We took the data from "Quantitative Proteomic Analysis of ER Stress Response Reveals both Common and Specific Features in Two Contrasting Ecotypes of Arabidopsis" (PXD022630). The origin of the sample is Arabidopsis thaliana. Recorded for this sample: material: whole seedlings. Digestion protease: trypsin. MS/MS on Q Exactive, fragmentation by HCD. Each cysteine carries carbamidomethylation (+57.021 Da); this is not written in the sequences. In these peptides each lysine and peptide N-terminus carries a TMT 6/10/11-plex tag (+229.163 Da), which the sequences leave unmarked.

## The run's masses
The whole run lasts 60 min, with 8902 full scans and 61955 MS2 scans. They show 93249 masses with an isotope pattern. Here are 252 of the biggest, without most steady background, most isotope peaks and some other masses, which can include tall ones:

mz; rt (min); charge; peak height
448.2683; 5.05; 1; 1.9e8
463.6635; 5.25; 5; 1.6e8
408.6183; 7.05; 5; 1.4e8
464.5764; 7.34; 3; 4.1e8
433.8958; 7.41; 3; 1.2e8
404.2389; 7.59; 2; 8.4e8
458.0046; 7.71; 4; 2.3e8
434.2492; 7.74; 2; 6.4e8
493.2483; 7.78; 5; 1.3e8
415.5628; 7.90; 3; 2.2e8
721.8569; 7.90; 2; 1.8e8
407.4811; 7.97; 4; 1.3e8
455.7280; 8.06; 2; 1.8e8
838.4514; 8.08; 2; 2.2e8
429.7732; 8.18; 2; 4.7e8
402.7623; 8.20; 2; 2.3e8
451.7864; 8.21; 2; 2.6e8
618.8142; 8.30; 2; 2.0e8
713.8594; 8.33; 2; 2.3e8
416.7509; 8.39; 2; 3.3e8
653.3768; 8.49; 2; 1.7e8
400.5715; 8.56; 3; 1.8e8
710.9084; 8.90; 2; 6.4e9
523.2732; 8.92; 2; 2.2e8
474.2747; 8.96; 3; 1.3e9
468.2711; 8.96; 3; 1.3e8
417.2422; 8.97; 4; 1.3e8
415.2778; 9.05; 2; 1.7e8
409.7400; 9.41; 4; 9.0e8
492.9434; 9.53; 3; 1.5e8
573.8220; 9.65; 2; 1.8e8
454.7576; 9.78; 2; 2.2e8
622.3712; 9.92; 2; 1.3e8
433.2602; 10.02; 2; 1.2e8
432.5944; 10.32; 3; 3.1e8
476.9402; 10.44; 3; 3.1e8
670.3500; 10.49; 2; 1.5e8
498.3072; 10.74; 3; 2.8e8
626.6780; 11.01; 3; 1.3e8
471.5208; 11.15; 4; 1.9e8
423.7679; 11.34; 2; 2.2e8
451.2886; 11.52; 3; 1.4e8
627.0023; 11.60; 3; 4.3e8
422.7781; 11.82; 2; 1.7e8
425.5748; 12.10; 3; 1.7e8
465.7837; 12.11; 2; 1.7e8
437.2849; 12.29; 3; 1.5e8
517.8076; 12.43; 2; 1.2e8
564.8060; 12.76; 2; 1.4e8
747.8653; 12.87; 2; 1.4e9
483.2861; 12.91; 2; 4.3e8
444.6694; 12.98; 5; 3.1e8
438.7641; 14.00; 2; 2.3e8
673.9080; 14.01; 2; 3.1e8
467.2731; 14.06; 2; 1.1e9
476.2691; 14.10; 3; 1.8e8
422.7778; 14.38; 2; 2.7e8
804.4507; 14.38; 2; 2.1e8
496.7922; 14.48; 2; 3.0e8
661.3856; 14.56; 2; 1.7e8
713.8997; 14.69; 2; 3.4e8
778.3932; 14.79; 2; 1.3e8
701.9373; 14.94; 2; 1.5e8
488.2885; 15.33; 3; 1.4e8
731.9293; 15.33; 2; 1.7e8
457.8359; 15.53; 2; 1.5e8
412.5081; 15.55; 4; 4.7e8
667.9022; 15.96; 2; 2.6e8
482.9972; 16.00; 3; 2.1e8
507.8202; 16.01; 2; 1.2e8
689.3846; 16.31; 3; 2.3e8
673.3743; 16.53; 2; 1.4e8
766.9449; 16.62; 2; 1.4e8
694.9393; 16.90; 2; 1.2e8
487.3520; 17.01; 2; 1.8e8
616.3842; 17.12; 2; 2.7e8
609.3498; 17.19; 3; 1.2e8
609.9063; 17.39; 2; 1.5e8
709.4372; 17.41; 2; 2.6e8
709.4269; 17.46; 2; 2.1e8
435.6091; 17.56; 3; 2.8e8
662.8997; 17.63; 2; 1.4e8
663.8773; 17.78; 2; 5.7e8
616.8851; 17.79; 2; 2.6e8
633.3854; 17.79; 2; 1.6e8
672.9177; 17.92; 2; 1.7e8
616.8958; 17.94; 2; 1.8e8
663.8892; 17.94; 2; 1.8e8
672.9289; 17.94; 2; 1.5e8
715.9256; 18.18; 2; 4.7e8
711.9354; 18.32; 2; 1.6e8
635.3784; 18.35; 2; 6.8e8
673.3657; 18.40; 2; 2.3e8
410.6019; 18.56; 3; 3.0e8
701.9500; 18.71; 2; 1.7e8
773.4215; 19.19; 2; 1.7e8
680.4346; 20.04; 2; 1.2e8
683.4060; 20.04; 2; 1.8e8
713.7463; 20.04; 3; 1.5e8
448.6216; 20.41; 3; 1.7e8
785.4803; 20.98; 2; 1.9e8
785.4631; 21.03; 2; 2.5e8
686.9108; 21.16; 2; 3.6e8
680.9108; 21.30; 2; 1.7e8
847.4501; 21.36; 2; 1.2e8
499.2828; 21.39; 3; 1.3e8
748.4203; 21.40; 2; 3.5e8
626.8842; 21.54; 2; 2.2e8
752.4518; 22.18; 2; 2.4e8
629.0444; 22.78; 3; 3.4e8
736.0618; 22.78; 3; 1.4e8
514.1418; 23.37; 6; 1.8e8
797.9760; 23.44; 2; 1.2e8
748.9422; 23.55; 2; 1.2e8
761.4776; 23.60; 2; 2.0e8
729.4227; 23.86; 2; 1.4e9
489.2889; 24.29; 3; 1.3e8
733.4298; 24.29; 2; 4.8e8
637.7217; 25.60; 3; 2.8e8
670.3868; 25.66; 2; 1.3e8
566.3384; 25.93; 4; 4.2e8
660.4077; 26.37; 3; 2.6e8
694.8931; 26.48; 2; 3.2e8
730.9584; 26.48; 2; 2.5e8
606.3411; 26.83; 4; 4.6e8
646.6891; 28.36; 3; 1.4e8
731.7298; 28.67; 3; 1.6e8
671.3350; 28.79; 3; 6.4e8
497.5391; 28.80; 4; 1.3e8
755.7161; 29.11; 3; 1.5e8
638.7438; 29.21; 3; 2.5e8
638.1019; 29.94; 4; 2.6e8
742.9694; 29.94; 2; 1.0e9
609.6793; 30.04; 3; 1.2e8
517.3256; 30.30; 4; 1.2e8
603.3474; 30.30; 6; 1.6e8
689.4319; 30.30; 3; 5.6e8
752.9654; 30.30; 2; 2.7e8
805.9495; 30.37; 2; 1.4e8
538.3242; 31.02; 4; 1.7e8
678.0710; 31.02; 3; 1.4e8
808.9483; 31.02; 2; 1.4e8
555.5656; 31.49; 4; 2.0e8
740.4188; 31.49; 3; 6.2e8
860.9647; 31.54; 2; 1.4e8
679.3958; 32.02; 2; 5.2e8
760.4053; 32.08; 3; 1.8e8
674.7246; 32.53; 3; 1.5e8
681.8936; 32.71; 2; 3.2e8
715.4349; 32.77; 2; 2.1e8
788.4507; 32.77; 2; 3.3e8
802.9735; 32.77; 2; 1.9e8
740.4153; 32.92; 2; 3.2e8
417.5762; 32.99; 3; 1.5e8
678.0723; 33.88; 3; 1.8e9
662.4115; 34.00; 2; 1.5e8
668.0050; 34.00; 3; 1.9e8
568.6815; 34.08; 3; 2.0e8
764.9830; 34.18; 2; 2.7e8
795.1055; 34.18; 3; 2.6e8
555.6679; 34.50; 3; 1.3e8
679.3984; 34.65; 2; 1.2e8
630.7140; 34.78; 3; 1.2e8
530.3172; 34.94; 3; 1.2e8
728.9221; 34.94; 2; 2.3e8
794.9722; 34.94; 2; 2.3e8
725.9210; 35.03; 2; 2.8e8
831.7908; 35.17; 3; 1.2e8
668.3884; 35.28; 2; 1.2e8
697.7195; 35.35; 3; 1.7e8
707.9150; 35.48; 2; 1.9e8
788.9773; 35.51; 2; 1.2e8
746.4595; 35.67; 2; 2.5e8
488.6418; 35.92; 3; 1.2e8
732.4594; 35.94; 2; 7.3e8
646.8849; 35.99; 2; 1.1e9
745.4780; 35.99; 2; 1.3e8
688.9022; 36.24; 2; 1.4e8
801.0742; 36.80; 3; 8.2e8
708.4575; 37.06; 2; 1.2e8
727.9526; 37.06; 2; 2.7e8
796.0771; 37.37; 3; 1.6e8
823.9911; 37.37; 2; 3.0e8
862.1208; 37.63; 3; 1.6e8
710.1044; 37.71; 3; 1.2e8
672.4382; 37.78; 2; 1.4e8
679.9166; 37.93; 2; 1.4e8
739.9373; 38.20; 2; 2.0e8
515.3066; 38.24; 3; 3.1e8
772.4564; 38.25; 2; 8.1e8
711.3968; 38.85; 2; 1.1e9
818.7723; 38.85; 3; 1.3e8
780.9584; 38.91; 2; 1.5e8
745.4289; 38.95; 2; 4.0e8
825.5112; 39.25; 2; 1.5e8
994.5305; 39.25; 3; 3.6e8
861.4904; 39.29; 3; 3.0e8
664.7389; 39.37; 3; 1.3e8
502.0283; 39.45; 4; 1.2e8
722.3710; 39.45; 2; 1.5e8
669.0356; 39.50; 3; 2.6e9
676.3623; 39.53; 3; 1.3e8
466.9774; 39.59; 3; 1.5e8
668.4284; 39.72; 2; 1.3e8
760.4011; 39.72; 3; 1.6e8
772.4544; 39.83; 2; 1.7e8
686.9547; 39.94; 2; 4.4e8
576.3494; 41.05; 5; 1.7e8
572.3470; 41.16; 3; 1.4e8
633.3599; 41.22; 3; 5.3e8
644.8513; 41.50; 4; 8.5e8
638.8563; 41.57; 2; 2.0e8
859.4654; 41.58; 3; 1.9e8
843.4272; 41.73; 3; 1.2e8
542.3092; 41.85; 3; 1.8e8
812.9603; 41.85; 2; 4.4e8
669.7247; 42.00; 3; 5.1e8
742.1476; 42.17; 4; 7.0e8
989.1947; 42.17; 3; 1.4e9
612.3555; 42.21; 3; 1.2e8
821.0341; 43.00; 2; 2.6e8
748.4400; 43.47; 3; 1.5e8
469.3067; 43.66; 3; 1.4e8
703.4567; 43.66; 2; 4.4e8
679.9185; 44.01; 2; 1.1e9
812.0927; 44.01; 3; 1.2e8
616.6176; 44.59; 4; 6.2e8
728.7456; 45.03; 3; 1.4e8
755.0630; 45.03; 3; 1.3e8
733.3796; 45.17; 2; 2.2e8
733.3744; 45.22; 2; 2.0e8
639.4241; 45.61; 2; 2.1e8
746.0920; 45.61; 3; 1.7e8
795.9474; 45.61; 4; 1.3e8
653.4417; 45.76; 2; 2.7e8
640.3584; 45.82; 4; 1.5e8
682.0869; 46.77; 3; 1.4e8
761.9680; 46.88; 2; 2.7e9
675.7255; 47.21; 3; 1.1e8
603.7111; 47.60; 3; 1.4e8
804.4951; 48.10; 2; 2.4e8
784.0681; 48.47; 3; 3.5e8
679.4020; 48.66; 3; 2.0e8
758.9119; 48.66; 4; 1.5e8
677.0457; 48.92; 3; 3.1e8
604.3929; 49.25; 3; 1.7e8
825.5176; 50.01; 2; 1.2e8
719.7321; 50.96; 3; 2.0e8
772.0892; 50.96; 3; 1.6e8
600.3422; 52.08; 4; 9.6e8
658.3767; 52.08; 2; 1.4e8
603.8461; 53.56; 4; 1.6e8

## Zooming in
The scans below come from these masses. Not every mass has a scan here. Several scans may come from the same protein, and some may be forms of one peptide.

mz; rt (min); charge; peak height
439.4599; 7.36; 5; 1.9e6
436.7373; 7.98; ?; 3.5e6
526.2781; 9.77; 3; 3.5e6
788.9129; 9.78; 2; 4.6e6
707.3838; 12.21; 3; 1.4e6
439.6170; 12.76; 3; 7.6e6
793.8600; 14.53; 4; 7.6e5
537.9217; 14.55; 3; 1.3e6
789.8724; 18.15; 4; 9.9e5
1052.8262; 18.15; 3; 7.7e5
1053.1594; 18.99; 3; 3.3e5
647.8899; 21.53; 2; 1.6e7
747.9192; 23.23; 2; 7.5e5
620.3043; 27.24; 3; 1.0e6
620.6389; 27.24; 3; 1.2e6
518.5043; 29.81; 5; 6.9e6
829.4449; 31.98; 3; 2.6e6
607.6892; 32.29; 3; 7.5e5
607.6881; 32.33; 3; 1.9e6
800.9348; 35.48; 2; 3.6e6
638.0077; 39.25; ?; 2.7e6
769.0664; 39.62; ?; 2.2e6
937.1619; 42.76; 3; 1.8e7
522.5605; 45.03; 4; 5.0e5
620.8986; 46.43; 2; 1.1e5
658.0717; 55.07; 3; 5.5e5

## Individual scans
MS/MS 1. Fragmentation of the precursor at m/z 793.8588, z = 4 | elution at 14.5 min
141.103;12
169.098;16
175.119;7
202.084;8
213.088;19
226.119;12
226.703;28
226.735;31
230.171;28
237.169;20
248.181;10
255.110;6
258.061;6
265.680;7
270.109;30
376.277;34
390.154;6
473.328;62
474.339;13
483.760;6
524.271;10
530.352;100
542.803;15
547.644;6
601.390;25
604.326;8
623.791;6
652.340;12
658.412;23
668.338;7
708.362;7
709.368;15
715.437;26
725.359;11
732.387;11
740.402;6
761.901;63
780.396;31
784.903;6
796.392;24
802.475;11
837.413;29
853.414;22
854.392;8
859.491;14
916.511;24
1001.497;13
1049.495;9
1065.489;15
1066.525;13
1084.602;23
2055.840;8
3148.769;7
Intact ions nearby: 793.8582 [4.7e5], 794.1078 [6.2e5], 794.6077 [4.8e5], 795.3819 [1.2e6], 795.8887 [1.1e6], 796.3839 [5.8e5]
Leading candidate: MYQGAGPDM[Oxidation]GGAGGM[Oxidation]DDDTPAGGSGGAGPK
Certainty: likely
Alternatives: M[Oxidation]YQGAGPDM[Oxidation]GGAGGMDDDTPAGGSGGAGPK, long shot; M[Oxidation]YQGAGPDMGGAGGM[Oxidation]DDDTPAGGSGGAGPK, long shot
Positional isomers that this scan does not fully resolve.
Source protein: Heat shock 70 kDa protein 4 (HSP70-4, Q9LHA8)
Peak annotations, assuming the first:
141.103;12 (internal PA-28)
169.098;16 (internal PA)
175.119;7 (?)
202.084;8 (internal GGS)
213.088;19 (internal PD)
226.119;12 (internal AGP)
226.703;28 (?)
226.735;31 (?)
230.171;28 (tag ion)
237.169;20 (y2^2)
248.181;10 (?)
255.110;6 (?)
258.061;6 (?)
265.680;7 (y3^2)
270.109;30 (internal GPD)
376.277;34 (y1)
390.154;6 (?)
473.328;62 (y2)
474.339;13 (y2 isotope)
483.760;6 (?)
524.271;10 (b2)
530.352;100 (y3)
542.803;15 (y11^2)
547.644;6 (?)
601.390;25 (y4)
604.326;8 (?)
623.791;6 (?)
652.340;12 (b3)
658.412;23 (y5)
668.338;7 (?)
708.362;7 (y14^2)
709.368;15 (b4)
715.437;26 (y6)
725.359;11 (?)
732.387;11 (?)
740.402;6 (?)
761.901;63 (?)
780.396;31 (b5)
784.903;6 (?)
796.392;24 (?)
802.475;11 (y7)
837.413;29 (b6)
853.414;22 (?)
854.392;8 (?)
859.491;14 (y8)
916.511;24 (y9)
1001.497;13 (?)
1049.495;9 (b8)
1065.489;15 (?)
1066.525;13 (?)
1084.602;23 (y11)
2055.840;8 (?)
3148.769;7 (?)

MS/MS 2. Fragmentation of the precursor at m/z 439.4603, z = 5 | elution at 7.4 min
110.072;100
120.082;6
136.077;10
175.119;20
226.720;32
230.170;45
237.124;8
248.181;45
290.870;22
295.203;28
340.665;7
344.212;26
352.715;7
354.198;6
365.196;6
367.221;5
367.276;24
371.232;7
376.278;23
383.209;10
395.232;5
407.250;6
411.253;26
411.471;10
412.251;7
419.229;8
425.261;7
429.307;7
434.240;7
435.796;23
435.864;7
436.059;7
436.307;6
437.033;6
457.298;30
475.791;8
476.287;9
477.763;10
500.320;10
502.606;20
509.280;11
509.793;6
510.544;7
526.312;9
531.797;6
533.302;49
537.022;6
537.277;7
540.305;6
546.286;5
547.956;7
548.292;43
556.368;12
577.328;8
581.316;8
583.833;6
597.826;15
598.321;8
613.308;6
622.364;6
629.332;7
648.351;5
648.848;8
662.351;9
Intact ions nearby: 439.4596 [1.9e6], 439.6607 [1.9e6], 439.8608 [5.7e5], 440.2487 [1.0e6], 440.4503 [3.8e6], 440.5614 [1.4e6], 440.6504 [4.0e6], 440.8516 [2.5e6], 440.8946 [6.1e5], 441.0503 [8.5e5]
Leading candidate: YKAEDEEHKK
Certainty: very likely
Source protein: Heat shock 70 kDa protein 4 (HSP70-4, Q9LHA8)
Peak annotations:
110.072;100 (imm(H))
120.082;6 (?)
136.077;10 (imm(Y))
175.119;20 (?)
226.720;32 (?)
230.170;45 (tag ion)
237.124;8 (?)
248.181;45 (?)
290.870;22 (y3^3)
295.203;28 (?)
340.665;7 (?)
344.212;26 (?)
352.715;7 (?)
354.198;6 (?)
365.196;6 (?)
367.221;5 (?)
367.276;24 (y2^2)
371.232;7 (?)
376.278;23 (y1)
383.209;10 (?)
395.232;5 (?)
407.250;6 (?)
411.253;26 (?)
411.471;10 (?)
412.251;7 (?)
419.229;8 (?)
425.261;7 (?)
429.307;7 (?)
434.240;7 (?)
435.796;23 (y3^2)
435.864;7 (precursor-18^5)
436.059;7 (precursor-17^5)
436.307;6 (?)
437.033;6 (?)
457.298;30 (?)
475.791;8 (b4^2)
476.287;9 (b4^2 isotope)
477.763;10 (?)
500.320;10 (y4^2)
502.606;20 (?)
509.280;11 (?)
509.793;6 (?)
510.544;7 (?)
526.312;9 (?)
531.797;6 (?)
533.302;49 (b5^2)
537.022;6 (?)
537.277;7 (?)
540.305;6 (?)
546.286;5 (?)
547.956;7 (?)
548.292;43 (?)
556.368;12 (?)
577.328;8 (?)
581.316;8 (?)
583.833;6 (?)
597.826;15 (b6^2)
598.321;8 (b6^2 isotope)
613.308;6 (?)
622.364;6 (y6^2)
629.332;7 (?)
648.351;5 (?)
648.848;8 (?)
662.351;9 (b7^2)

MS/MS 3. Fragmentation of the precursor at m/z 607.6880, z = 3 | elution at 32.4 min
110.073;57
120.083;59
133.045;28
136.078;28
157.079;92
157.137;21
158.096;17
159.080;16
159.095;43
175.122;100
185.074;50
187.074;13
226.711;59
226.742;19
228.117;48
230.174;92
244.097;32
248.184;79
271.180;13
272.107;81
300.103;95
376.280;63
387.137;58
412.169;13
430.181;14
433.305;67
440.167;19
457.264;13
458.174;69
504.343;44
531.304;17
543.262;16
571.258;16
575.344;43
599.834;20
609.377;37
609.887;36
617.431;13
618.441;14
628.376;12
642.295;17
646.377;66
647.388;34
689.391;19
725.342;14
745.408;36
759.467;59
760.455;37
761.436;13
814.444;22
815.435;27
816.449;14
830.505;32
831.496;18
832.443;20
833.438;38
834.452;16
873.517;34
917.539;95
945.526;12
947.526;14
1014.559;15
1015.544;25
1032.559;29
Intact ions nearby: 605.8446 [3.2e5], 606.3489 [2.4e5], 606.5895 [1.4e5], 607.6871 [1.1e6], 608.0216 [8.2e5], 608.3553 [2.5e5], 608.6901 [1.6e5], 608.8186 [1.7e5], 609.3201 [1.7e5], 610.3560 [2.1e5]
Leading candidate: AVDTESLCVLAGK
Certainty: very likely
Source protein: Exosome complex component RRP45A (RRP45A, Q9LDM2) (or a close relative)
Peak annotations:
110.073;57 (?)
120.083;59 (?)
133.045;28 (imm(C(cam)))
136.078;28 (?)
157.079;92 (?)
157.137;21 (?)
158.096;17 (?)
159.080;16 (?)
159.095;43 (?)
175.122;100 (?)
185.074;50 (?)
187.074;13 (?)
226.711;59 (?)
226.742;19 (?)
228.117;48 (?)
230.174;92 (tag ion)
244.097;32 (?)
248.184;79 (?)
271.180;13 (?)
272.107;81 (?)
300.103;95 (?)
376.280;63 (y1)
387.137;58 (?)
412.169;13 (?)
430.181;14 (?)
433.305;67 (y2)
440.167;19 (?)
457.264;13 (?)
458.174;69 (?)
504.343;44 (y3)
531.304;17 (?)
543.262;16 (?)
571.258;16 (?)
575.344;43 (?)
599.834;20 (?)
609.377;37 (?)
609.887;36 (?)
617.431;13 (y4)
618.441;14 (?)
628.376;12 (?)
642.295;17 (?)
646.377;66 (?)
647.388;34 (?)
689.391;19 (?)
725.342;14 (?)
745.408;36 (b5)
759.467;59 (?)
760.455;37 (?)
761.436;13 (?)
814.444;22 (?)
815.435;27 (?)
816.449;14 (?)
830.505;32 (?)
831.496;18 (?)
832.443;20 (b6)
833.438;38 (?)
834.452;16 (?)
873.517;34 (?)
917.539;95 (a7)
945.526;12 (b7)
947.526;14 (?)
1014.559;15 (?)
1015.544;25 (?)
1032.559;29 (?)

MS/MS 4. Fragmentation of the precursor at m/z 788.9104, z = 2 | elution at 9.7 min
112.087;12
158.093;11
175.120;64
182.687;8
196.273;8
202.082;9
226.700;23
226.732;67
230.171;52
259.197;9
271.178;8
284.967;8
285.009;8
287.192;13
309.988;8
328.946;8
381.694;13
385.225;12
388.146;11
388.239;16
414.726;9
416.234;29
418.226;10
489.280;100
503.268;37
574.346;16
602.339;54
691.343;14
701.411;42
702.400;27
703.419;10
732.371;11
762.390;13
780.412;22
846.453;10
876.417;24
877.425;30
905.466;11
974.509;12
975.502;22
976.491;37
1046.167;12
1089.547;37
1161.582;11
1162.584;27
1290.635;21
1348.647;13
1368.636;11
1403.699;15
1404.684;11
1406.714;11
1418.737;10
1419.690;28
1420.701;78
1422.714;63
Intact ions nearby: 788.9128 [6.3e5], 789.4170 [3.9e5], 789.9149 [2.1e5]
Leading candidate: GESVVSGGADSNLR
Certainty: very likely
Source protein: Ribosome biogenesis protein WDR12 homolog (WDR12, Q9LF27)
Peak annotations:
112.087;12 (imm(R-17))
158.093;11 (y1-17)
175.120;64 (y1)
182.687;8 (?)
196.273;8 (?)
202.082;9 (internal SN)
226.700;23 (?)
226.732;67 (?)
230.171;52 (tag ion)
259.197;9 (a1)
271.178;8 (y2-17)
284.967;8 (?)
285.009;8 (?)
287.192;13 (b1)
309.988;8 (?)
328.946;8 (?)
381.694;13 (?)
385.225;12 (y3-17)
388.146;11 (internal ADSN)
388.239;16 (a2)
414.726;9 (?)
416.234;29 (b2)
418.226;10 (?)
489.280;100 (y4)
503.268;37 (b3)
574.346;16 (a4)
602.339;54 (b4)
691.343;14 (?)
701.411;42 (b5)
702.400;27 (?)
703.419;10 (?)
732.371;11 (y7)
762.390;13 (?)
780.412;22 (precursor-17^2)
846.453;10 (?)
876.417;24 (y9)
877.425;30 (?)
905.466;11 (?)
974.509;12 (?)
975.502;22 (y10)
976.491;37 (?)
1046.167;12 (?)
1089.547;37 (?)
1161.582;11 (y12)
1162.584;27 (?)
1290.635;21 (y13)
1348.647;13 (?)
1368.636;11 (?)
1403.699;15 (?)
1404.684;11 (?)
1406.714;11 (?)
1418.737;10 (?)
1419.690;28 (?)
1420.701;78 (?)
1422.714;63 (?)

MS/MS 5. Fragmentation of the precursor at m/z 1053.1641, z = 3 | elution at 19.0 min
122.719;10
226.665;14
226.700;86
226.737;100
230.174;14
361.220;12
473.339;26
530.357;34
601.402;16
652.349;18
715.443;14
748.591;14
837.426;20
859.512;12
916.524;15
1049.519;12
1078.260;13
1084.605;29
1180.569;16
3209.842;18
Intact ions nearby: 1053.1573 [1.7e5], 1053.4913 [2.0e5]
Leading candidate: MYQGAGPDMGGAGGM[Oxidation]DDDTPAGGSGGAGPK as its M+1 isotope
Certainty: likely
Alternatives: MYQGAGPDM[Oxidation]GGAGGMDDDTPAGGSGGAGPK as its M+1 isotope, long shot
Positional isomers that this scan does not fully resolve.
Source protein: Heat shock 70 kDa protein 4 (HSP70-4, Q9LHA8)
Peak annotations, assuming the first:
122.719;10 (?)
226.665;14 (?)
226.700;86 (?)
226.737;100 (?)
230.174;14 (tag ion)
361.220;12 (b1)
473.339;26 (y2)
530.357;34 (y3)
601.402;16 (y4)
652.349;18 (b3)
715.443;14 (y6)
748.591;14 (?)
837.426;20 (b6)
859.512;12 (y8)
916.524;15 (y9)
1049.519;12 (b8)
1078.260;13 (?)
1084.605;29 (y11)
1180.569;16 (b9)
3209.842;18 (?)

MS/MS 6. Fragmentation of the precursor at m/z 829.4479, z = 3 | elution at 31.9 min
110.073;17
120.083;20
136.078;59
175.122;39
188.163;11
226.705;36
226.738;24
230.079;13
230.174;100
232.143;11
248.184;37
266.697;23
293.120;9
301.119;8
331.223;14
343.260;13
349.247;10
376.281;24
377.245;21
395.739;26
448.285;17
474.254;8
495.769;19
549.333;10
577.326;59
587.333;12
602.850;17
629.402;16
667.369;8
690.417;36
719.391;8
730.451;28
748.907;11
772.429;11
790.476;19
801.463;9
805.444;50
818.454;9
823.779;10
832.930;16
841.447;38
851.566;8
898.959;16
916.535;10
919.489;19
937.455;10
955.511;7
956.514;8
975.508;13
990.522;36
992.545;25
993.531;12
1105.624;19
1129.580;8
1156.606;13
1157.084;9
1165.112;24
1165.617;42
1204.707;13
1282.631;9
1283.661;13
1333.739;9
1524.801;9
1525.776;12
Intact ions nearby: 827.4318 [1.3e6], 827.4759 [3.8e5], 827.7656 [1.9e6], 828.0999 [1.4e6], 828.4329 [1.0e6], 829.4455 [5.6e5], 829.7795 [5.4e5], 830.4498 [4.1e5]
Leading candidate: FAEIN[Deamidated]NAYEVLSDEEKR
Certainty: near certain
Source protein: DnaJ protein ERDJ3B (ERDJ3B, Q9LZK5)
Peak annotations:
110.073;17 (?)
120.083;20 (imm(F))
136.078;59 (imm(Y))
175.122;39 (y1)
188.163;11 (?)
226.705;36 (?)
226.738;24 (?)
230.079;13 (internal N[Deamidated]N)
230.174;100 (tag ion)
232.143;11 (?)
248.184;37 (?)
266.697;23 (y2^2)
293.120;9 (internal YE)
301.119;8 (internal N[Deamidated]NA)
331.223;14 (y3^2)
343.260;13 (?)
349.247;10 (a1)
376.281;24 (?)
377.245;21 (b1)
395.739;26 (y4^2)
448.285;17 (b2)
474.254;8 (?)
495.769;19 (?)
549.333;10 (a3)
577.326;59 (b3)
587.333;12 (?)
602.850;17 (y8^2)
629.402;16 (?)
667.369;8 (y9^2)
690.417;36 (b4)
719.391;8 (?)
730.451;28 (?)
748.907;11 (y10^2)
772.429;11 (?)
790.476;19 (y4)
801.463;9 (?)
805.444;50 (b5)
818.454;9 (?)
823.779;10 (precursor-17^3)
832.930;16 (y12-17^2)
841.447;38 (y12^2)
851.566;8 (?)
898.959;16 (y13^2)
916.535;10 (?)
919.489;19 (b6)
937.455;10 (?)
955.511;7 (y14^2)
956.514;8 (?)
975.508;13 (y6-17)
990.522;36 (b7)
992.545;25 (y6)
993.531;12 (?)
1105.624;19 (y7)
1129.580;8 (?)
1156.606;13 (b16^2)
1157.084;9 (?)
1165.112;24 (?)
1165.617;42 (?)
1204.707;13 (y8)
1282.631;9 (b9)
1283.661;13 (?)
1333.739;9 (y9)
1524.801;9 (?)
1525.776;12 (?)

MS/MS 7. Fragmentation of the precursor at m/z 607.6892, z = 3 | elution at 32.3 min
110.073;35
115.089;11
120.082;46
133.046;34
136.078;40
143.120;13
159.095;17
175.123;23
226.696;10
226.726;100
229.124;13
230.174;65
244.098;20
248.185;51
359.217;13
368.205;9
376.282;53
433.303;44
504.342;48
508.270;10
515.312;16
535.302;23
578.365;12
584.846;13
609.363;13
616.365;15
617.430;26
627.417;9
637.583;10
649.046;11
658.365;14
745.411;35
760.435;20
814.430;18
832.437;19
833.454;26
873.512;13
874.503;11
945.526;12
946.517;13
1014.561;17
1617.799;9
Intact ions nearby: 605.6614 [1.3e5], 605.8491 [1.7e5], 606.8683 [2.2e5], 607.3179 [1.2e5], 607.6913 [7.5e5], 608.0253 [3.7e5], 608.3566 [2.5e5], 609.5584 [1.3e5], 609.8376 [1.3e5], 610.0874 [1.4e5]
Same precursor as scan 3 and at about the same time. Recurring here: that scan's b5, b6, b7, y1, y2, y3 and y4.
Leading candidate: AVDTESLCVLAGK
Certainty: near certain
Source protein: Exosome complex component RRP45A (RRP45A, Q9LDM2) (or a close relative)
Peak annotations:
110.073;35 (?)
115.089;11 (?)
120.082;46 (?)
133.046;34 (imm(C(cam)))
136.078;40 (?)
143.120;13 (?)
159.095;17 (?)
175.123;23 (?)
226.696;10 (?)
226.726;100 (?)
229.124;13 (?)
230.174;65 (tag ion)
244.098;20 (?)
248.185;51 (?)
359.217;13 (?)
368.205;9 (?)
376.282;53 (y1)
433.303;44 (y2)
504.342;48 (y3)
508.270;10 (?)
515.312;16 (b3)
535.302;23 (?)
578.365;12 (?)
584.846;13 (?)
609.363;13 (?)
616.365;15 (b4)
617.430;26 (y4)
627.417;9 (?)
637.583;10 (?)
649.046;11 (?)
658.365;14 (?)
745.411;35 (b5)
760.435;20 (?)
814.430;18 (b6-18)
832.437;19 (b6)
833.454;26 (?)
873.512;13 (?)
874.503;11 (?)
945.526;12 (b7)
946.517;13 (b7 isotope)
1014.561;17 (?)
1617.799;9 (?)

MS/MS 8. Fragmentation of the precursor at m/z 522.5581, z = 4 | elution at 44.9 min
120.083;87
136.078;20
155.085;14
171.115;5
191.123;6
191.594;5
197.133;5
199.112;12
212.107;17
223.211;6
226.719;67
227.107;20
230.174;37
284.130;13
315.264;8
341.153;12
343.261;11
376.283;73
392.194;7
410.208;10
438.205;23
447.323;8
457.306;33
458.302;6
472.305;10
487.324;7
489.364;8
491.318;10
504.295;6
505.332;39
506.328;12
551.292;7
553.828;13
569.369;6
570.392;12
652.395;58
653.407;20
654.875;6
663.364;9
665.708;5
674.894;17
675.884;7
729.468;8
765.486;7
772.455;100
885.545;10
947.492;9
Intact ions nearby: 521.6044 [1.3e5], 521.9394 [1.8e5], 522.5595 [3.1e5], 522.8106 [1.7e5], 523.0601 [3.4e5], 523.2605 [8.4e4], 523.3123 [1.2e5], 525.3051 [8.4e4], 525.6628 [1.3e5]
Leading candidate: INLSDIPGGPEIFEK
Certainty: near certain
Source protein: Root phototropism protein 2 (RPT2, Q682S0)
Peak annotations:
120.083;87 (imm(F))
136.078;20 (?)
155.085;14 (internal PG)
171.115;5 (?)
191.123;6 (?)
191.594;5 (?)
197.133;5 (?)
199.112;12 (internal PE-28)
212.107;17 (internal PGG)
223.211;6 (?)
226.719;67 (?)
227.107;20 (internal PE)
230.174;37 (tag ion)
284.130;13 (internal GPE)
315.264;8 (a1)
341.153;12 (internal GGPE)
343.261;11 (b1)
376.283;73 (y1)
392.194;7 (?)
410.208;10 (?)
438.205;23 (internal PGGPE)
447.323;8 (?)
457.306;33 (b2)
458.302;6 (b2 isotope)
472.305;10 (?)
487.324;7 (y2-18)
489.364;8 (?)
491.318;10 (?)
504.295;6 (?)
505.332;39 (y2)
506.328;12 (y2 isotope)
551.292;7 (internal PGGPEI)
553.828;13 (?)
569.369;6 (?)
570.392;12 (b3)
652.395;58 (y3)
653.407;20 (y3 isotope)
654.875;6 (?)
663.364;9 (?)
665.708;5 (?)
674.894;17 (?)
675.884;7 (?)
729.468;8 (?)
765.486;7 (y4)
772.455;100 (b5)
885.545;10 (b6)
947.492;9 (?)

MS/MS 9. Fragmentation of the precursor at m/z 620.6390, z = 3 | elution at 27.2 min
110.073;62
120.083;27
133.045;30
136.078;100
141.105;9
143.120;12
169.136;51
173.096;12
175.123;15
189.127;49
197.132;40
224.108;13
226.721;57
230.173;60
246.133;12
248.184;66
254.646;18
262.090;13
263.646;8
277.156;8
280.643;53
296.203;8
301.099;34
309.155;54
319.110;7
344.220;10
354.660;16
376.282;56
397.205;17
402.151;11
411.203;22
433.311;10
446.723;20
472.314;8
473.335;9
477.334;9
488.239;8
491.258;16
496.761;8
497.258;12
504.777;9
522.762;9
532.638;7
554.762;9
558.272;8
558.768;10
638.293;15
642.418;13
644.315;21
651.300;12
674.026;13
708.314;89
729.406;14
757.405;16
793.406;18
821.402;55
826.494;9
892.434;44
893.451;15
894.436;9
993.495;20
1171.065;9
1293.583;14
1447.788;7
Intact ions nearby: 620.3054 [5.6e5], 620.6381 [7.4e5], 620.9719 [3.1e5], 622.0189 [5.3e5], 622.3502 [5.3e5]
Leading candidate: NM[Oxidation]CGIATCASYPVVA as its M+1 isotope
Certainty: near certain
Source protein: Thiol protease aleurain (ALEU, Q8H166)
Peak annotations:
110.073;62 (?)
120.083;27 (?)
133.045;30 (imm(C(cam)))
136.078;100 (imm(Y))
141.105;9 (?)
143.120;12 (?)
169.136;51 (?)
173.096;12 (?)
175.123;15 (?)
189.127;49 (y2)
197.132;40 (?)
224.108;13 (?)
226.721;57 (?)
230.173;60 (tag ion)
246.133;12 (?)
248.184;66 (?)
254.646;18 (?)
262.090;13 (?)
263.646;8 (?)
277.156;8 (?)
280.643;53 (?)
296.203;8 (internal PVV)
301.099;34 (internal CAS-18)
309.155;54 (?)
319.110;7 (internal CAS)
344.220;10 (b1)
354.660;16 (?)
376.282;56 (?)
397.205;17 (?)
402.151;11 (?)
411.203;22 (?)
433.311;10 (?)
446.723;20 (?)
472.314;8 (?)
473.335;9 (?)
477.334;9 (?)
488.239;8 (?)
491.258;16 (b2)
496.761;8 (?)
497.258;12 (?)
504.777;9 (?)
522.762;9 (?)
532.638;7 (?)
554.762;9 (?)
558.272;8 (?)
558.768;10 (?)
638.293;15 (?)
642.418;13 (?)
644.315;21 (b4-64)
651.300;12 (b3)
674.026;13 (?)
708.314;89 (b4)
729.406;14 (?)
757.405;16 (b5-64)
793.406;18 (a5)
821.402;55 (b5)
826.494;9 (?)
892.434;44 (b6)
893.451;15 (b6 isotope)
894.436;9 (?)
993.495;20 (b7)
1171.065;9 (?)
1293.583;14 (b10-18)
1447.788;7 (?)

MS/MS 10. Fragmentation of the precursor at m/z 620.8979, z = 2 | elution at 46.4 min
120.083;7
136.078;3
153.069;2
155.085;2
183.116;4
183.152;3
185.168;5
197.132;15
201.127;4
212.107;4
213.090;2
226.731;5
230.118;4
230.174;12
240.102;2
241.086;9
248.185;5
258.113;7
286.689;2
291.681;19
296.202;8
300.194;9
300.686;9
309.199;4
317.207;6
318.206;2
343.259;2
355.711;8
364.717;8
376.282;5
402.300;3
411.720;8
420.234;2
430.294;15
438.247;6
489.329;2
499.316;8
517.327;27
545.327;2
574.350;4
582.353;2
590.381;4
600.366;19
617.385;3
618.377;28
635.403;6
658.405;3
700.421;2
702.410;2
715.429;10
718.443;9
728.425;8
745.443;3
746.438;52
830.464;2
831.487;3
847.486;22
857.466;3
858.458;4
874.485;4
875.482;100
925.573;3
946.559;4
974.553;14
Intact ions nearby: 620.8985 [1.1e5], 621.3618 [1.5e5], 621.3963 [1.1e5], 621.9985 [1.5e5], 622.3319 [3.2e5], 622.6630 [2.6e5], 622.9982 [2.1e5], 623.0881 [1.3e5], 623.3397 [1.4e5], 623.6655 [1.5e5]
Leading candidate: SISTFVK as its M+1 isotope
Certainty: very likely
Peak annotations:
120.083;7 (imm(F))
136.078;3 (?)
153.069;2 (?)
155.085;2 (?)
183.116;4 (?)
183.152;3 (?)
185.168;5 (?)
197.132;15 (?)
201.127;4 (?)
212.107;4 (?)
213.090;2 (?)
226.731;5 (?)
230.118;4 (?)
230.174;12 (tag ion)
240.102;2 (?)
241.086;9 (?)
248.185;5 (?)
258.113;7 (?)
286.689;2 (?)
291.681;19 (?)
296.202;8 (?)
300.194;9 (?)
300.686;9 (?)
309.199;4 (?)
317.207;6 (b1)
318.206;2 (b1 isotope)
343.259;2 (?)
355.711;8 (?)
364.717;8 (?)
376.282;5 (y1)
402.300;3 (a2)
411.720;8 (?)
420.234;2 (?)
430.294;15 (b2)
438.247;6 (?)
489.329;2 (a3)
499.316;8 (b3-18)
517.327;27 (b3)
545.327;2 (?)
574.350;4 (?)
582.353;2 (?)
590.381;4 (a4)
600.366;19 (b4-18)
617.385;3 (?)
618.377;28 (b4)
635.403;6 (?)
658.405;3 (?)
700.421;2 (?)
702.410;2 (?)
715.429;10 (?)
718.443;9 (?)
728.425;8 (?)
745.443;3 (?)
746.438;52 (?)
830.464;2 (?)
831.487;3 (?)
847.486;22 (?)
857.466;3 (?)
858.458;4 (?)
874.485;4 (?)
875.482;100 (?)
925.573;3 (?)
946.559;4 (?)
974.553;14 (?)

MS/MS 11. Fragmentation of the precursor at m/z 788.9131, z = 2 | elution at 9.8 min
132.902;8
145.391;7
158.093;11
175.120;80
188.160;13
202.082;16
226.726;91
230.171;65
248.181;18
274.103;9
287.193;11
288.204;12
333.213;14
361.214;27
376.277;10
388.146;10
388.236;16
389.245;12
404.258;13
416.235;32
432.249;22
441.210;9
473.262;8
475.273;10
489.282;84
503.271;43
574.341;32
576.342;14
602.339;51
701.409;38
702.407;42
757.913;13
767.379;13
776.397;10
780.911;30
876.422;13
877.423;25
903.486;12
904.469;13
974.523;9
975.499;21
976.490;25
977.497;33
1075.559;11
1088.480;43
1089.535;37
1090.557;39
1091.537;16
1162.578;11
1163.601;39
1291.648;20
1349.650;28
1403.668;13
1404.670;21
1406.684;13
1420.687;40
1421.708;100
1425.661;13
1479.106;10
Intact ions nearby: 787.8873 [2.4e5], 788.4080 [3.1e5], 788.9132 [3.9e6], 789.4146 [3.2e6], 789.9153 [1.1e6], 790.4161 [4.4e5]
Same precursor as scan 4 and at about the same time. Recurring here: that scan's b2, b3, b4, b5, y1, y4, y9 and y10.
Leading candidate: GESVVSGGADSNLR
Certainty: very likely
Source protein: Ribosome biogenesis protein WDR12 homolog (WDR12, Q9LF27)
Peak annotations:
132.902;8 (?)
145.391;7 (?)
158.093;11 (y1-17)
175.120;80 (y1)
188.160;13 (?)
202.082;16 (internal SGG)
226.726;91 (?)
230.171;65 (tag ion)
248.181;18 (?)
274.103;9 (internal ADS)
287.193;11 (b1)
288.204;12 (y2)
333.213;14 (?)
361.214;27 (?)
376.277;10 (?)
388.146;10 (internal ADSN)
388.236;16 (a2)
389.245;12 (?)
404.258;13 (?)
416.235;32 (b2)
432.249;22 (?)
441.210;9 (?)
473.262;8 (?)
475.273;10 (a3)
489.282;84 (y4)
503.271;43 (b3)
574.341;32 (a4)
576.342;14 (?)
602.339;51 (b4)
701.409;38 (b5)
702.407;42 (?)
757.913;13 (?)
767.379;13 (?)
776.397;10 (?)
780.911;30 (?)
876.422;13 (y9)
877.423;25 (?)
903.486;12 (?)
904.469;13 (?)
974.523;9 (?)
975.499;21 (y10)
976.490;25 (y10 isotope)
977.497;33 (?)
1075.559;11 (?)
1088.480;43 (?)
1089.535;37 (?)
1090.557;39 (?)
1091.537;16 (?)
1162.578;11 (?)
1163.601;39 (?)
1291.648;20 (?)
1349.650;28 (?)
1403.668;13 (?)
1404.670;21 (?)
1406.684;13 (?)
1420.687;40 (?)
1421.708;100 (?)
1425.661;13 (?)
1479.106;10 (?)

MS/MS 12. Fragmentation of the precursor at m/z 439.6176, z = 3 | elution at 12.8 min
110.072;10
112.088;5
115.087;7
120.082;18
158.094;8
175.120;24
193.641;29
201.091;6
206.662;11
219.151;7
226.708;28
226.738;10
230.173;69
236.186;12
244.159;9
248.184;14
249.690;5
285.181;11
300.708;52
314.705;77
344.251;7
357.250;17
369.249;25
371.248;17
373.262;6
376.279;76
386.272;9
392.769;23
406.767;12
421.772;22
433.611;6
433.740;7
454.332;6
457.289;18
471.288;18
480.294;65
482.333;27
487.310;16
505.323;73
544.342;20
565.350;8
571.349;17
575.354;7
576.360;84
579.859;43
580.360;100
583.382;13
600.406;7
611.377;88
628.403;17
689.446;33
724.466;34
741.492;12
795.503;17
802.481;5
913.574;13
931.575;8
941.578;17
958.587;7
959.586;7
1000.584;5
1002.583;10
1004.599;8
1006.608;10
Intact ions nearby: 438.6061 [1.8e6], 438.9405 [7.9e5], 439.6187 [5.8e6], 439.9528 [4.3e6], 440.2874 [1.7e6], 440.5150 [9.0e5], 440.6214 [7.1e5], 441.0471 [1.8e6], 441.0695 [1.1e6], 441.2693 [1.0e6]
Leading candidate: RLELAEK
Certainty: near certain
Source protein: Molybdopterin synthase catalytic subunit (MOCS2, O22827)
Peak annotations:
110.072;10 (?)
112.088;5 (imm(R-17))
115.087;7 (?)
120.082;18 (?)
158.094;8 (?)
175.120;24 (?)
193.641;29 (b1^2)
201.091;6 (internal AE)
206.662;11 (?)
219.151;7 (?)
226.708;28 (?)
226.738;10 (?)
230.173;69 (tag ion)
236.186;12 (?)
244.159;9 (y2-18^2)
248.184;14 (?)
249.690;5 (?)
285.181;11 (?)
300.708;52 (?)
314.705;77 (b3^2)
344.251;7 (?)
357.250;17 (?)
369.249;25 (?)
371.248;17 (b4^2)
373.262;6 (?)
376.279;76 (y1)
386.272;9 (b1)
392.769;23 (?)
406.767;12 (b5^2)
421.772;22 (?)
433.611;6 (precursor-18^3)
433.740;7 (?)
454.332;6 (?)
457.289;18 (y6-18^2)
471.288;18 (b6^2)
480.294;65 (?)
482.333;27 (b2-17)
487.310;16 (y2-18)
505.323;73 (y2)
544.342;20 (?)
565.350;8 (?)
571.349;17 (?)
575.354;7 (?)
576.360;84 (y3)
579.859;43 (?)
580.360;100 (?)
583.382;13 (?)
600.406;7 (a3)
611.377;88 (b3-17)
628.403;17 (b3)
689.446;33 (y4)
724.466;34 (b4-17)
741.492;12 (b4)
795.503;17 (b5-17)
802.481;5 (?)
913.574;13 (a6)
931.575;8 (y6)
941.578;17 (b6)
958.587;7 (?)
959.586;7 (?)
1000.584;5 (?)
1002.583;10 (?)
1004.599;8 (?)
1006.608;10 (?)

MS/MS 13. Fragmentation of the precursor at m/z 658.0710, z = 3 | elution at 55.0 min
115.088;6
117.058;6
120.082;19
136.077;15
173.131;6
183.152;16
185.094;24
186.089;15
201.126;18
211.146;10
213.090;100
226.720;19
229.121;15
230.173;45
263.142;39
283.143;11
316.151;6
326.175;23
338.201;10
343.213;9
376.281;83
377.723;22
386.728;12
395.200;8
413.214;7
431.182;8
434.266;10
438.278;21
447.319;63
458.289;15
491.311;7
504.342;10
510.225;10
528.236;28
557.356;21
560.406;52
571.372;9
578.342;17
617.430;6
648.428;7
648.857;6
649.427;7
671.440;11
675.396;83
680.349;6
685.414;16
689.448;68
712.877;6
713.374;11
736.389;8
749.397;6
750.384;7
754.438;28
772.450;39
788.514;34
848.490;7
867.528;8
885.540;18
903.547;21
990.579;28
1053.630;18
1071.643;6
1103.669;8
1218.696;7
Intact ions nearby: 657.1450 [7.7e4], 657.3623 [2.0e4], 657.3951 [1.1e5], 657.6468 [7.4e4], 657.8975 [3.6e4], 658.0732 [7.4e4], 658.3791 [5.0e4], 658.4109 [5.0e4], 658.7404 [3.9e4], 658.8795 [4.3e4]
Leading candidate: DLVQSIVSLLPSDK
Certainty: near certain
Source protein: Root phototropism protein 2 (RPT2, Q682S0)
Peak annotations:
115.088;6 (?)
117.058;6 (?)
120.082;19 (?)
136.077;15 (?)
173.131;6 (?)
183.152;16 (?)
185.094;24 (?)
186.089;15 (?)
201.126;18 (?)
211.146;10 (?)
213.090;100 (?)
226.720;19 (?)
229.121;15 (?)
230.173;45 (tag ion)
263.142;39 (?)
283.143;11 (?)
316.151;6 (?)
326.175;23 (?)
338.201;10 (y4^2)
343.213;9 (?)
376.281;83 (y1)
377.723;22 (?)
386.728;12 (?)
395.200;8 (?)
413.214;7 (internal LPSD)
431.182;8 (?)
434.266;10 (?)
438.278;21 (?)
447.319;63 (?)
458.289;15 (b2)
491.311;7 (y2)
504.342;10 (?)
510.225;10 (?)
528.236;28 (?)
557.356;21 (b3)
560.406;52 (?)
571.372;9 (?)
578.342;17 (y3)
617.430;6 (?)
648.428;7 (?)
648.857;6 (?)
649.427;7 (?)
671.440;11 (?)
675.396;83 (y4)
680.349;6 (?)
685.414;16 (b4)
689.448;68 (?)
712.877;6 (?)
713.374;11 (?)
736.389;8 (?)
749.397;6 (?)
750.384;7 (?)
754.438;28 (b5-18)
772.450;39 (b5)
788.514;34 (?)
848.490;7 (?)
867.528;8 (b6-18)
885.540;18 (b6)
903.547;21 (?)
990.579;28 (?)
1053.630;18 (b8-18)
1071.643;6 (b8)
1103.669;8 (?)
1218.696;7 (?)

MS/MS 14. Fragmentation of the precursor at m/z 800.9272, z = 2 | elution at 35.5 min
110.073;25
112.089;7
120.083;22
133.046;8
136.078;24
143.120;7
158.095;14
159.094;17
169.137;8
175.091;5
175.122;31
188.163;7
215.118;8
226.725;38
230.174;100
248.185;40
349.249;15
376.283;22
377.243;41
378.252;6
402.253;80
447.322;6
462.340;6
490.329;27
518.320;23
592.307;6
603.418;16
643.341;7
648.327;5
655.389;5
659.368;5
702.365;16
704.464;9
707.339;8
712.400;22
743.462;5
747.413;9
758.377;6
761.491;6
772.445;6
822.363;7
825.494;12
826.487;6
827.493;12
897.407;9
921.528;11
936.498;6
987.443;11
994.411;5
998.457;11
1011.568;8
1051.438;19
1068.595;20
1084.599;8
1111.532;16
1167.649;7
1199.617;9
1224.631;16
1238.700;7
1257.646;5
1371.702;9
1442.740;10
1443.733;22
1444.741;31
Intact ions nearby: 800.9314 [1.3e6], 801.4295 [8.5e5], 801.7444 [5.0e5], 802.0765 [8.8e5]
Leading candidate: FILTGCYDGLGR
Certainty: near certain
Source protein: Ribosome biogenesis protein WDR12 homolog (WDR12, Q9LF27)
Peak annotations:
110.073;25 (?)
112.089;7 (imm(R-17))
120.083;22 (imm(F))
133.046;8 (imm(C(cam)))
136.078;24 (imm(Y))
143.120;7 (?)
158.095;14 (y1-17)
159.094;17 (?)
169.137;8 (?)
175.091;5 (?)
175.122;31 (y1)
188.163;7 (?)
215.118;8 (y2-17)
226.725;38 (?)
230.174;100 (tag ion)
248.185;40 (?)
349.249;15 (a1)
376.283;22 (?)
377.243;41 (b1)
378.252;6 (b1 isotope)
402.253;80 (y4)
447.322;6 (?)
462.340;6 (a2)
490.329;27 (b2)
518.320;23 (?)
592.307;6 (?)
603.418;16 (b3)
643.341;7 (?)
648.327;5 (?)
655.389;5 (?)
659.368;5 (?)
702.365;16 (?)
704.464;9 (b4)
707.339;8 (?)
712.400;22 (?)
743.462;5 (?)
747.413;9 (?)
758.377;6 (?)
761.491;6 (b5)
772.445;6 (?)
822.363;7 (y7-18)
825.494;12 (?)
826.487;6 (?)
827.493;12 (?)
897.407;9 (y8)
921.528;11 (b6)
936.498;6 (?)
987.443;11 (?)
994.411;5 (?)
998.457;11 (y9)
1011.568;8 (?)
1051.438;19 (?)
1068.595;20 (?)
1084.599;8 (b7)
1111.532;16 (y10)
1167.649;7 (?)
1199.617;9 (b8)
1224.631;16 (y11)
1238.700;7 (?)
1257.646;5 (?)
1371.702;9 (?)
1442.740;10 (?)
1443.733;22 (?)
1444.741;31 (?)
Another precursor seems to contribute: AGSM[Oxidation]DNGDGIAVGWLGHPVFR (3+, m/z 801.07): y4 (518.320); b4 (592.307); y5 (655.389); b5 (707.339); y6 (712.400); y7 (825.494); y8 (1011.568); y9 (1068.595); y10 (1167.649); y11 (1238.700)

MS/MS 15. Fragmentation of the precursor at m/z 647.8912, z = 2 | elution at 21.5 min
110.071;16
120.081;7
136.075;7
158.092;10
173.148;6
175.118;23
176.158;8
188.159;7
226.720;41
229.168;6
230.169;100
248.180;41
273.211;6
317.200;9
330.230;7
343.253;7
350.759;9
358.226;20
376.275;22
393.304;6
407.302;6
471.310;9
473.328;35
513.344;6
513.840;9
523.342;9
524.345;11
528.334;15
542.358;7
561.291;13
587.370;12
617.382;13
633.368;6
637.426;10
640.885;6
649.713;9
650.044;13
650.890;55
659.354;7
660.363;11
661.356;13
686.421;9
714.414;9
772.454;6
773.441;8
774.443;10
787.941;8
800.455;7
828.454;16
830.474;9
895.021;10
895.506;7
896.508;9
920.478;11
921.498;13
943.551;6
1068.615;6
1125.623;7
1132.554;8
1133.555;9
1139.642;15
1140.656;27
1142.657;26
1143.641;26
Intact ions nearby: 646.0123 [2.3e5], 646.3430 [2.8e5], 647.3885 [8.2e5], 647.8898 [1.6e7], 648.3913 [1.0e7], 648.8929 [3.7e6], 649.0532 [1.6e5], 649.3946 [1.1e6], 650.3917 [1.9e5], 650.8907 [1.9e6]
Leading candidate: none found

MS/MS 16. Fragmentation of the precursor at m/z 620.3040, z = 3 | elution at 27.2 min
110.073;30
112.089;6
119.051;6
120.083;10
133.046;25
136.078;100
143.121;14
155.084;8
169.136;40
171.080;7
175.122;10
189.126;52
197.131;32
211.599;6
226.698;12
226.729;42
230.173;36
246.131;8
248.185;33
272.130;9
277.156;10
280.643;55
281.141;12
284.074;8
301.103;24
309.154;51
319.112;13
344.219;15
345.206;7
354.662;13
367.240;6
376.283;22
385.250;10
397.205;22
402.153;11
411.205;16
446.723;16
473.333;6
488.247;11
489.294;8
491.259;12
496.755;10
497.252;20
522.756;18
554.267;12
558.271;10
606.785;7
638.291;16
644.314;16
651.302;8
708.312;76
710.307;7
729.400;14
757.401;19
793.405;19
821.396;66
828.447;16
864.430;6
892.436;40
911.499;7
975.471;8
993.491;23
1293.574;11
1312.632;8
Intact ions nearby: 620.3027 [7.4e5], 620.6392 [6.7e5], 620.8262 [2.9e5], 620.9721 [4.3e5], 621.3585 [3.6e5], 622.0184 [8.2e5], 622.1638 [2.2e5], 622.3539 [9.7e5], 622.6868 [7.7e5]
Leading candidate: NM[Oxidation]CGIATCASYPVVA
Certainty: near certain
Source protein: Thiol protease aleurain (ALEU, Q8H166)
Peak annotations:
110.073;30 (?)
112.089;6 (?)
119.051;6 (?)
120.083;10 (?)
133.046;25 (imm(C(cam)))
136.078;100 (imm(Y))
143.121;14 (?)
155.084;8 (?)
169.136;40 (?)
171.080;7 (?)
175.122;10 (?)
189.126;52 (y2)
197.131;32 (?)
211.599;6 (?)
226.698;12 (?)
226.729;42 (?)
230.173;36 (tag ion)
246.131;8 (?)
248.185;33 (?)
272.130;9 (?)
277.156;10 (?)
280.643;55 (?)
281.141;12 (?)
284.074;8 (?)
301.103;24 (internal CAS-18)
309.154;51 (?)
319.112;13 (internal CAS)
344.219;15 (b1)
345.206;7 (?)
354.662;13 (?)
367.240;6 (y4-18)
376.283;22 (?)
385.250;10 (y4)
397.205;22 (?)
402.153;11 (?)
411.205;16 (?)
446.723;16 (?)
473.333;6 (?)
488.247;11 (?)
489.294;8 (?)
491.259;12 (b2)
496.755;10 (?)
497.252;20 (?)
522.756;18 (?)
554.267;12 (?)
558.271;10 (?)
606.785;7 (?)
638.291;16 (?)
644.314;16 (b4-64)
651.302;8 (?)
708.312;76 (b4)
710.307;7 (?)
729.400;14 (?)
757.401;19 (b5-64)
793.405;19 (a5)
821.396;66 (b5)
828.447;16 (b6-64)
864.430;6 (a6)
892.436;40 (b6)
911.499;7 (?)
975.471;8 (b7-18)
993.491;23 (b7)
1293.574;11 (b10-18)
1312.632;8 (?)

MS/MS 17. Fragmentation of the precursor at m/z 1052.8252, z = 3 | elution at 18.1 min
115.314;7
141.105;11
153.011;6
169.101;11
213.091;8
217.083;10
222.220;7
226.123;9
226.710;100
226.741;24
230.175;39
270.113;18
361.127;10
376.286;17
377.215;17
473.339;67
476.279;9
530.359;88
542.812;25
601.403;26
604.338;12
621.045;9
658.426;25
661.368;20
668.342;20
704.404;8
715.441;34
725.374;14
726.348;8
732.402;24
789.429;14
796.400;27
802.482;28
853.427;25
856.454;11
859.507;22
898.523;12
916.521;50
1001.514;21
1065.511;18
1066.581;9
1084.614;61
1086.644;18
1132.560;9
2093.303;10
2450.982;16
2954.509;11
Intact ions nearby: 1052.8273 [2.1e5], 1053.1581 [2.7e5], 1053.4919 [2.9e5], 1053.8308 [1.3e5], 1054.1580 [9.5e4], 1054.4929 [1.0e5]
Leading candidate: M[Oxidation]YQGAGPDMGGAGGMDDDTPAGGSGGAGPK
Certainty: near certain
Source protein: Heat shock 70 kDa protein 4 (HSP70-4, Q9LHA8)
Peak annotations:
115.314;7 (?)
141.105;11 (internal PA-28)
153.011;6 (?)
169.101;11 (internal PA)
213.091;8 (internal PD)
217.083;10 (internal DT)
222.220;7 (?)
226.123;9 (internal AGP)
226.710;100 (?)
226.741;24 (?)
230.175;39 (tag ion)
270.113;18 (internal GPD)
361.127;10 (internal DMGG)
376.286;17 (y1)
377.215;17 (b1)
473.339;67 (y2)
476.279;9 (b2-64)
530.359;88 (y3)
542.812;25 (y11^2)
601.403;26 (y4)
604.338;12 (b3-64)
621.045;9 (?)
658.426;25 (y5)
661.368;20 (b4-64)
668.342;20 (b3)
704.404;8 (?)
715.441;34 (y6)
725.374;14 (b4)
726.348;8 (?)
732.402;24 (b5-64)
789.429;14 (b6-64)
796.400;27 (b5)
802.482;28 (y7)
853.427;25 (b6)
856.454;11 (?)
859.507;22 (y8)
898.523;12 (y9-18)
916.521;50 (y9)
1001.514;21 (b8-64)
1065.511;18 (b8)
1066.581;9 (?)
1084.614;61 (y11)
1086.644;18 (?)
1132.560;9 (b9-64)
2093.303;10 (?)
2450.982;16 (?)
2954.509;11 (?)

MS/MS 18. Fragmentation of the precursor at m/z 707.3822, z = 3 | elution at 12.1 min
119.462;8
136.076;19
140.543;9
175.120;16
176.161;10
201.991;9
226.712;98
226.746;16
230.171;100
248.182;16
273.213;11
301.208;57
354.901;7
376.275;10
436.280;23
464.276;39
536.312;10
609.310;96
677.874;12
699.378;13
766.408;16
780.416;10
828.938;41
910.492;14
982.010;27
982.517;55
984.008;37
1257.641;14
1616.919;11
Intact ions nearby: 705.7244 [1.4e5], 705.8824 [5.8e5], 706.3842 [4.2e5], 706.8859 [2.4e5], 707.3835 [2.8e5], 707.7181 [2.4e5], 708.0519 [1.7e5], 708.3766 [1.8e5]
Leading candidate: AYPYTGKDETCK
Certainty: likely
Source protein: Thiol protease aleurain (ALEU, Q8H166), if the peptide is right
Peak annotations:
119.462;8 (?)
136.076;19 (imm(Y))
140.543;9 (?)
175.120;16 (?)
176.161;10 (?)
201.991;9 (?)
226.712;98 (?)
226.746;16 (?)
230.171;100 (tag ion)
248.182;16 (?)
273.213;11 (a1)
301.208;57 (b1)
354.901;7 (?)
376.275;10 (y1)
436.280;23 (a2)
464.276;39 (b2)
536.312;10 (y2)
609.310;96 (?)
677.874;12 (b8^2)
699.378;13 (?)
766.408;16 (y4)
780.416;10 (y9^2)
828.938;41 (y10^2)
910.492;14 (y11^2)
982.010;27 (?)
982.517;55 (?)
984.008;37 (?)
1257.641;14 (?)
1616.919;11 (?)

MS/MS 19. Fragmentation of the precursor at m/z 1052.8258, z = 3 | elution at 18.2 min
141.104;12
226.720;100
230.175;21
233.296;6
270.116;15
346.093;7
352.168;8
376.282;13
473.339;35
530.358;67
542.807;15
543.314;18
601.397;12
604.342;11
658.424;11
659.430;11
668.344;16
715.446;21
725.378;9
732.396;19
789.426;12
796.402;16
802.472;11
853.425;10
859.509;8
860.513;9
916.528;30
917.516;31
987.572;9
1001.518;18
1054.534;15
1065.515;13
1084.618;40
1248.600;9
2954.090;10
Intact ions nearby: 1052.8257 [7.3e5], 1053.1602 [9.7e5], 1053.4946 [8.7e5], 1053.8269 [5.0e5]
Same precursor as scan 17 and at about the same time. The peaks in common include scan 17's y4, y5, y6, y7, y8, y9, y11 and y11^2.
Leading candidate: M[Oxidation]YQGAGPDMGGAGGMDDDTPAGGSGGAGPK
Certainty: near certain
Source protein: Heat shock 70 kDa protein 4 (HSP70-4, Q9LHA8)
Peak annotations:
141.104;12 (?)
226.720;100 (?)
230.175;21 (tag ion)
233.296;6 (?)
270.116;15 (internal GPD)
346.093;7 (internal DDD)
352.168;8 (?)
376.282;13 (y1)
473.339;35 (y2)
530.358;67 (y3)
542.807;15 (y11^2)
543.314;18 (y11^2 isotope)
601.397;12 (y4)
604.342;11 (b3-64)
658.424;11 (y5)
659.430;11 (?)
668.344;16 (b3)
715.446;21 (y6)
725.378;9 (b4)
732.396;19 (b5-64)
789.426;12 (b6-64)
796.402;16 (b5)
802.472;11 (y7)
853.425;10 (b6)
859.509;8 (y8)
860.513;9 (?)
916.528;30 (y9)
917.516;31 (y9 isotope)
987.572;9 (y10)
1001.518;18 (b8-64)
1054.534;15 (?)
1065.515;13 (b8)
1084.618;40 (y11)
1248.600;9 (?)
2954.090;10 (?)

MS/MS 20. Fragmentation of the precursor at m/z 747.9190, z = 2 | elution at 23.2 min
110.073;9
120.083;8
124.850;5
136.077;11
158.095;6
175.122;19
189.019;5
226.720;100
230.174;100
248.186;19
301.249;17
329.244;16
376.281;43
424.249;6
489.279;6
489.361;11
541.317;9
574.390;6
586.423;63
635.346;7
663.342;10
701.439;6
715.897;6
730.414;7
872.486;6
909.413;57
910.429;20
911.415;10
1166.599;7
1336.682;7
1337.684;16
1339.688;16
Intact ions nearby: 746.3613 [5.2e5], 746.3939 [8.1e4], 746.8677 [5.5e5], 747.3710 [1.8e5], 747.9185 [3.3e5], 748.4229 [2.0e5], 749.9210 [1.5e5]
Leading candidate: VCSSMDPLK
Certainty: near certain
Source protein: Root phototropism protein 2 (RPT2, Q682S0)
Peak annotations:
110.073;9 (?)
120.083;8 (?)
124.850;5 (?)
136.077;11 (?)
158.095;6 (?)
175.122;19 (?)
189.019;5 (?)
226.720;100 (?)
230.174;100 (tag ion)
248.186;19 (?)
301.249;17 (a1)
329.244;16 (b1)
376.281;43 (y1)
424.249;6 (?)
489.279;6 (b2)
489.361;11 (y2)
541.317;9 (?)
574.390;6 (?)
586.423;63 (y3)
635.346;7 (a4)
663.342;10 (b4)
701.439;6 (y4)
715.897;6 (?)
730.414;7 (?)
872.486;6 (?)
909.413;57 (b6)
910.429;20 (b6 isotope)
911.415;10 (?)
1166.599;7 (y8)
1336.682;7 (?)
1337.684;16 (?)
1339.688;16 (?)

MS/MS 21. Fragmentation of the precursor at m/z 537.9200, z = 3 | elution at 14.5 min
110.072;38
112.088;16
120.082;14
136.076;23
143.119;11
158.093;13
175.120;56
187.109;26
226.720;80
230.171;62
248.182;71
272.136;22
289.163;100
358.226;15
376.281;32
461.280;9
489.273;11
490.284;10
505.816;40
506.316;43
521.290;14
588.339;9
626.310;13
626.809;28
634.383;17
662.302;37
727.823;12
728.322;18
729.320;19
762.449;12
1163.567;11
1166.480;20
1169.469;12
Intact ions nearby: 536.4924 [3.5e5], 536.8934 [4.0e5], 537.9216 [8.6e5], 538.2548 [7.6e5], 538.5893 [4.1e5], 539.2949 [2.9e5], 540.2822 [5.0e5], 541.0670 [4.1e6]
Leading candidate: no reliable match

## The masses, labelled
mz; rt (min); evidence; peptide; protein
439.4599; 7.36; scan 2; YKAEDEEHKK; HSP70-4
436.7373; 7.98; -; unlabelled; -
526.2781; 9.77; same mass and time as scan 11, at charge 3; GESVVSGGADSNLR; WDR12
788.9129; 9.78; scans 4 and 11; GESVVSGGADSNLR; WDR12
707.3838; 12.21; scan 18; AYPYTGKDETCK (uncertain); ALEU, if the peptide is right
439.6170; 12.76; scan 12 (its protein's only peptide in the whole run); RLELAEK; MOCS2 (rests on one peptide)
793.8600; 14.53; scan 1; MYQGAGPDM[Oxidation]GGAGGM[Oxidation]DDDTPAGGSGGAGPK (site uncertain); HSP70-4
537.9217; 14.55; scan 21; unlabelled; -
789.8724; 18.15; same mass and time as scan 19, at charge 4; M[Oxidation]YQGAGPDMGGAGGMDDDTPAGGSGGAGPK; HSP70-4
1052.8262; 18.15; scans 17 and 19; M[Oxidation]YQGAGPDMGGAGGMDDDTPAGGSGGAGPK; HSP70-4
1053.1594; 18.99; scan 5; MYQGAGPDMGGAGGM[Oxidation]DDDTPAGGSGGAGPK as its M+1 isotope (site uncertain); HSP70-4
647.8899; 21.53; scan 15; unlabelled; -
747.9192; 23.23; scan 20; VCSSMDPLK; RPT2
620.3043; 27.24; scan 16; NM[Oxidation]CGIATCASYPVVA; ALEU
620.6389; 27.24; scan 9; NM[Oxidation]CGIATCASYPVVA as its M+1 isotope; ALEU
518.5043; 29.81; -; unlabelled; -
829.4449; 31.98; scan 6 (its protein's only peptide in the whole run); FAEIN[Deamidated]NAYEVLSDEEKR; ERDJ3B (rests on one peptide)
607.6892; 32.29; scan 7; AVDTESLCVLAGK; RRP45A (or a close relative)
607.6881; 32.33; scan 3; AVDTESLCVLAGK; RRP45A (or a close relative)
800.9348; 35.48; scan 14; FILTGCYDGLGR; WDR12
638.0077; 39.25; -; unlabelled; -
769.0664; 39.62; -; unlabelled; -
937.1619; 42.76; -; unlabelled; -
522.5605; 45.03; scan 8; INLSDIPGGPEIFEK; RPT2
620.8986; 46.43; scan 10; SISTFVK as its M+1 isotope; -
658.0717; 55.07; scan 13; DLVQSIVSLLPSDK; RPT2

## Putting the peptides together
- Scans 1, 2, 5, 17 and 19: 2 peptides of Heat shock 70 kDa protein 4 (HSP70-4, Q9LHA8). These scans cover residues 531-540 and 616-645 of its 650 residues.
- Scans 4, 11 and 14: 2 peptides of Ribosome biogenesis protein WDR12 homolog (WDR12, Q9LF27). These scans cover residues 123-134 and 412-425 of its 433 residues.
- Scans 8, 13 and 20: 3 peptides of Root phototropism protein 2 (RPT2, Q682S0). These scans cover residues 72-86, 260-273 and 431-439 of its 593 residues.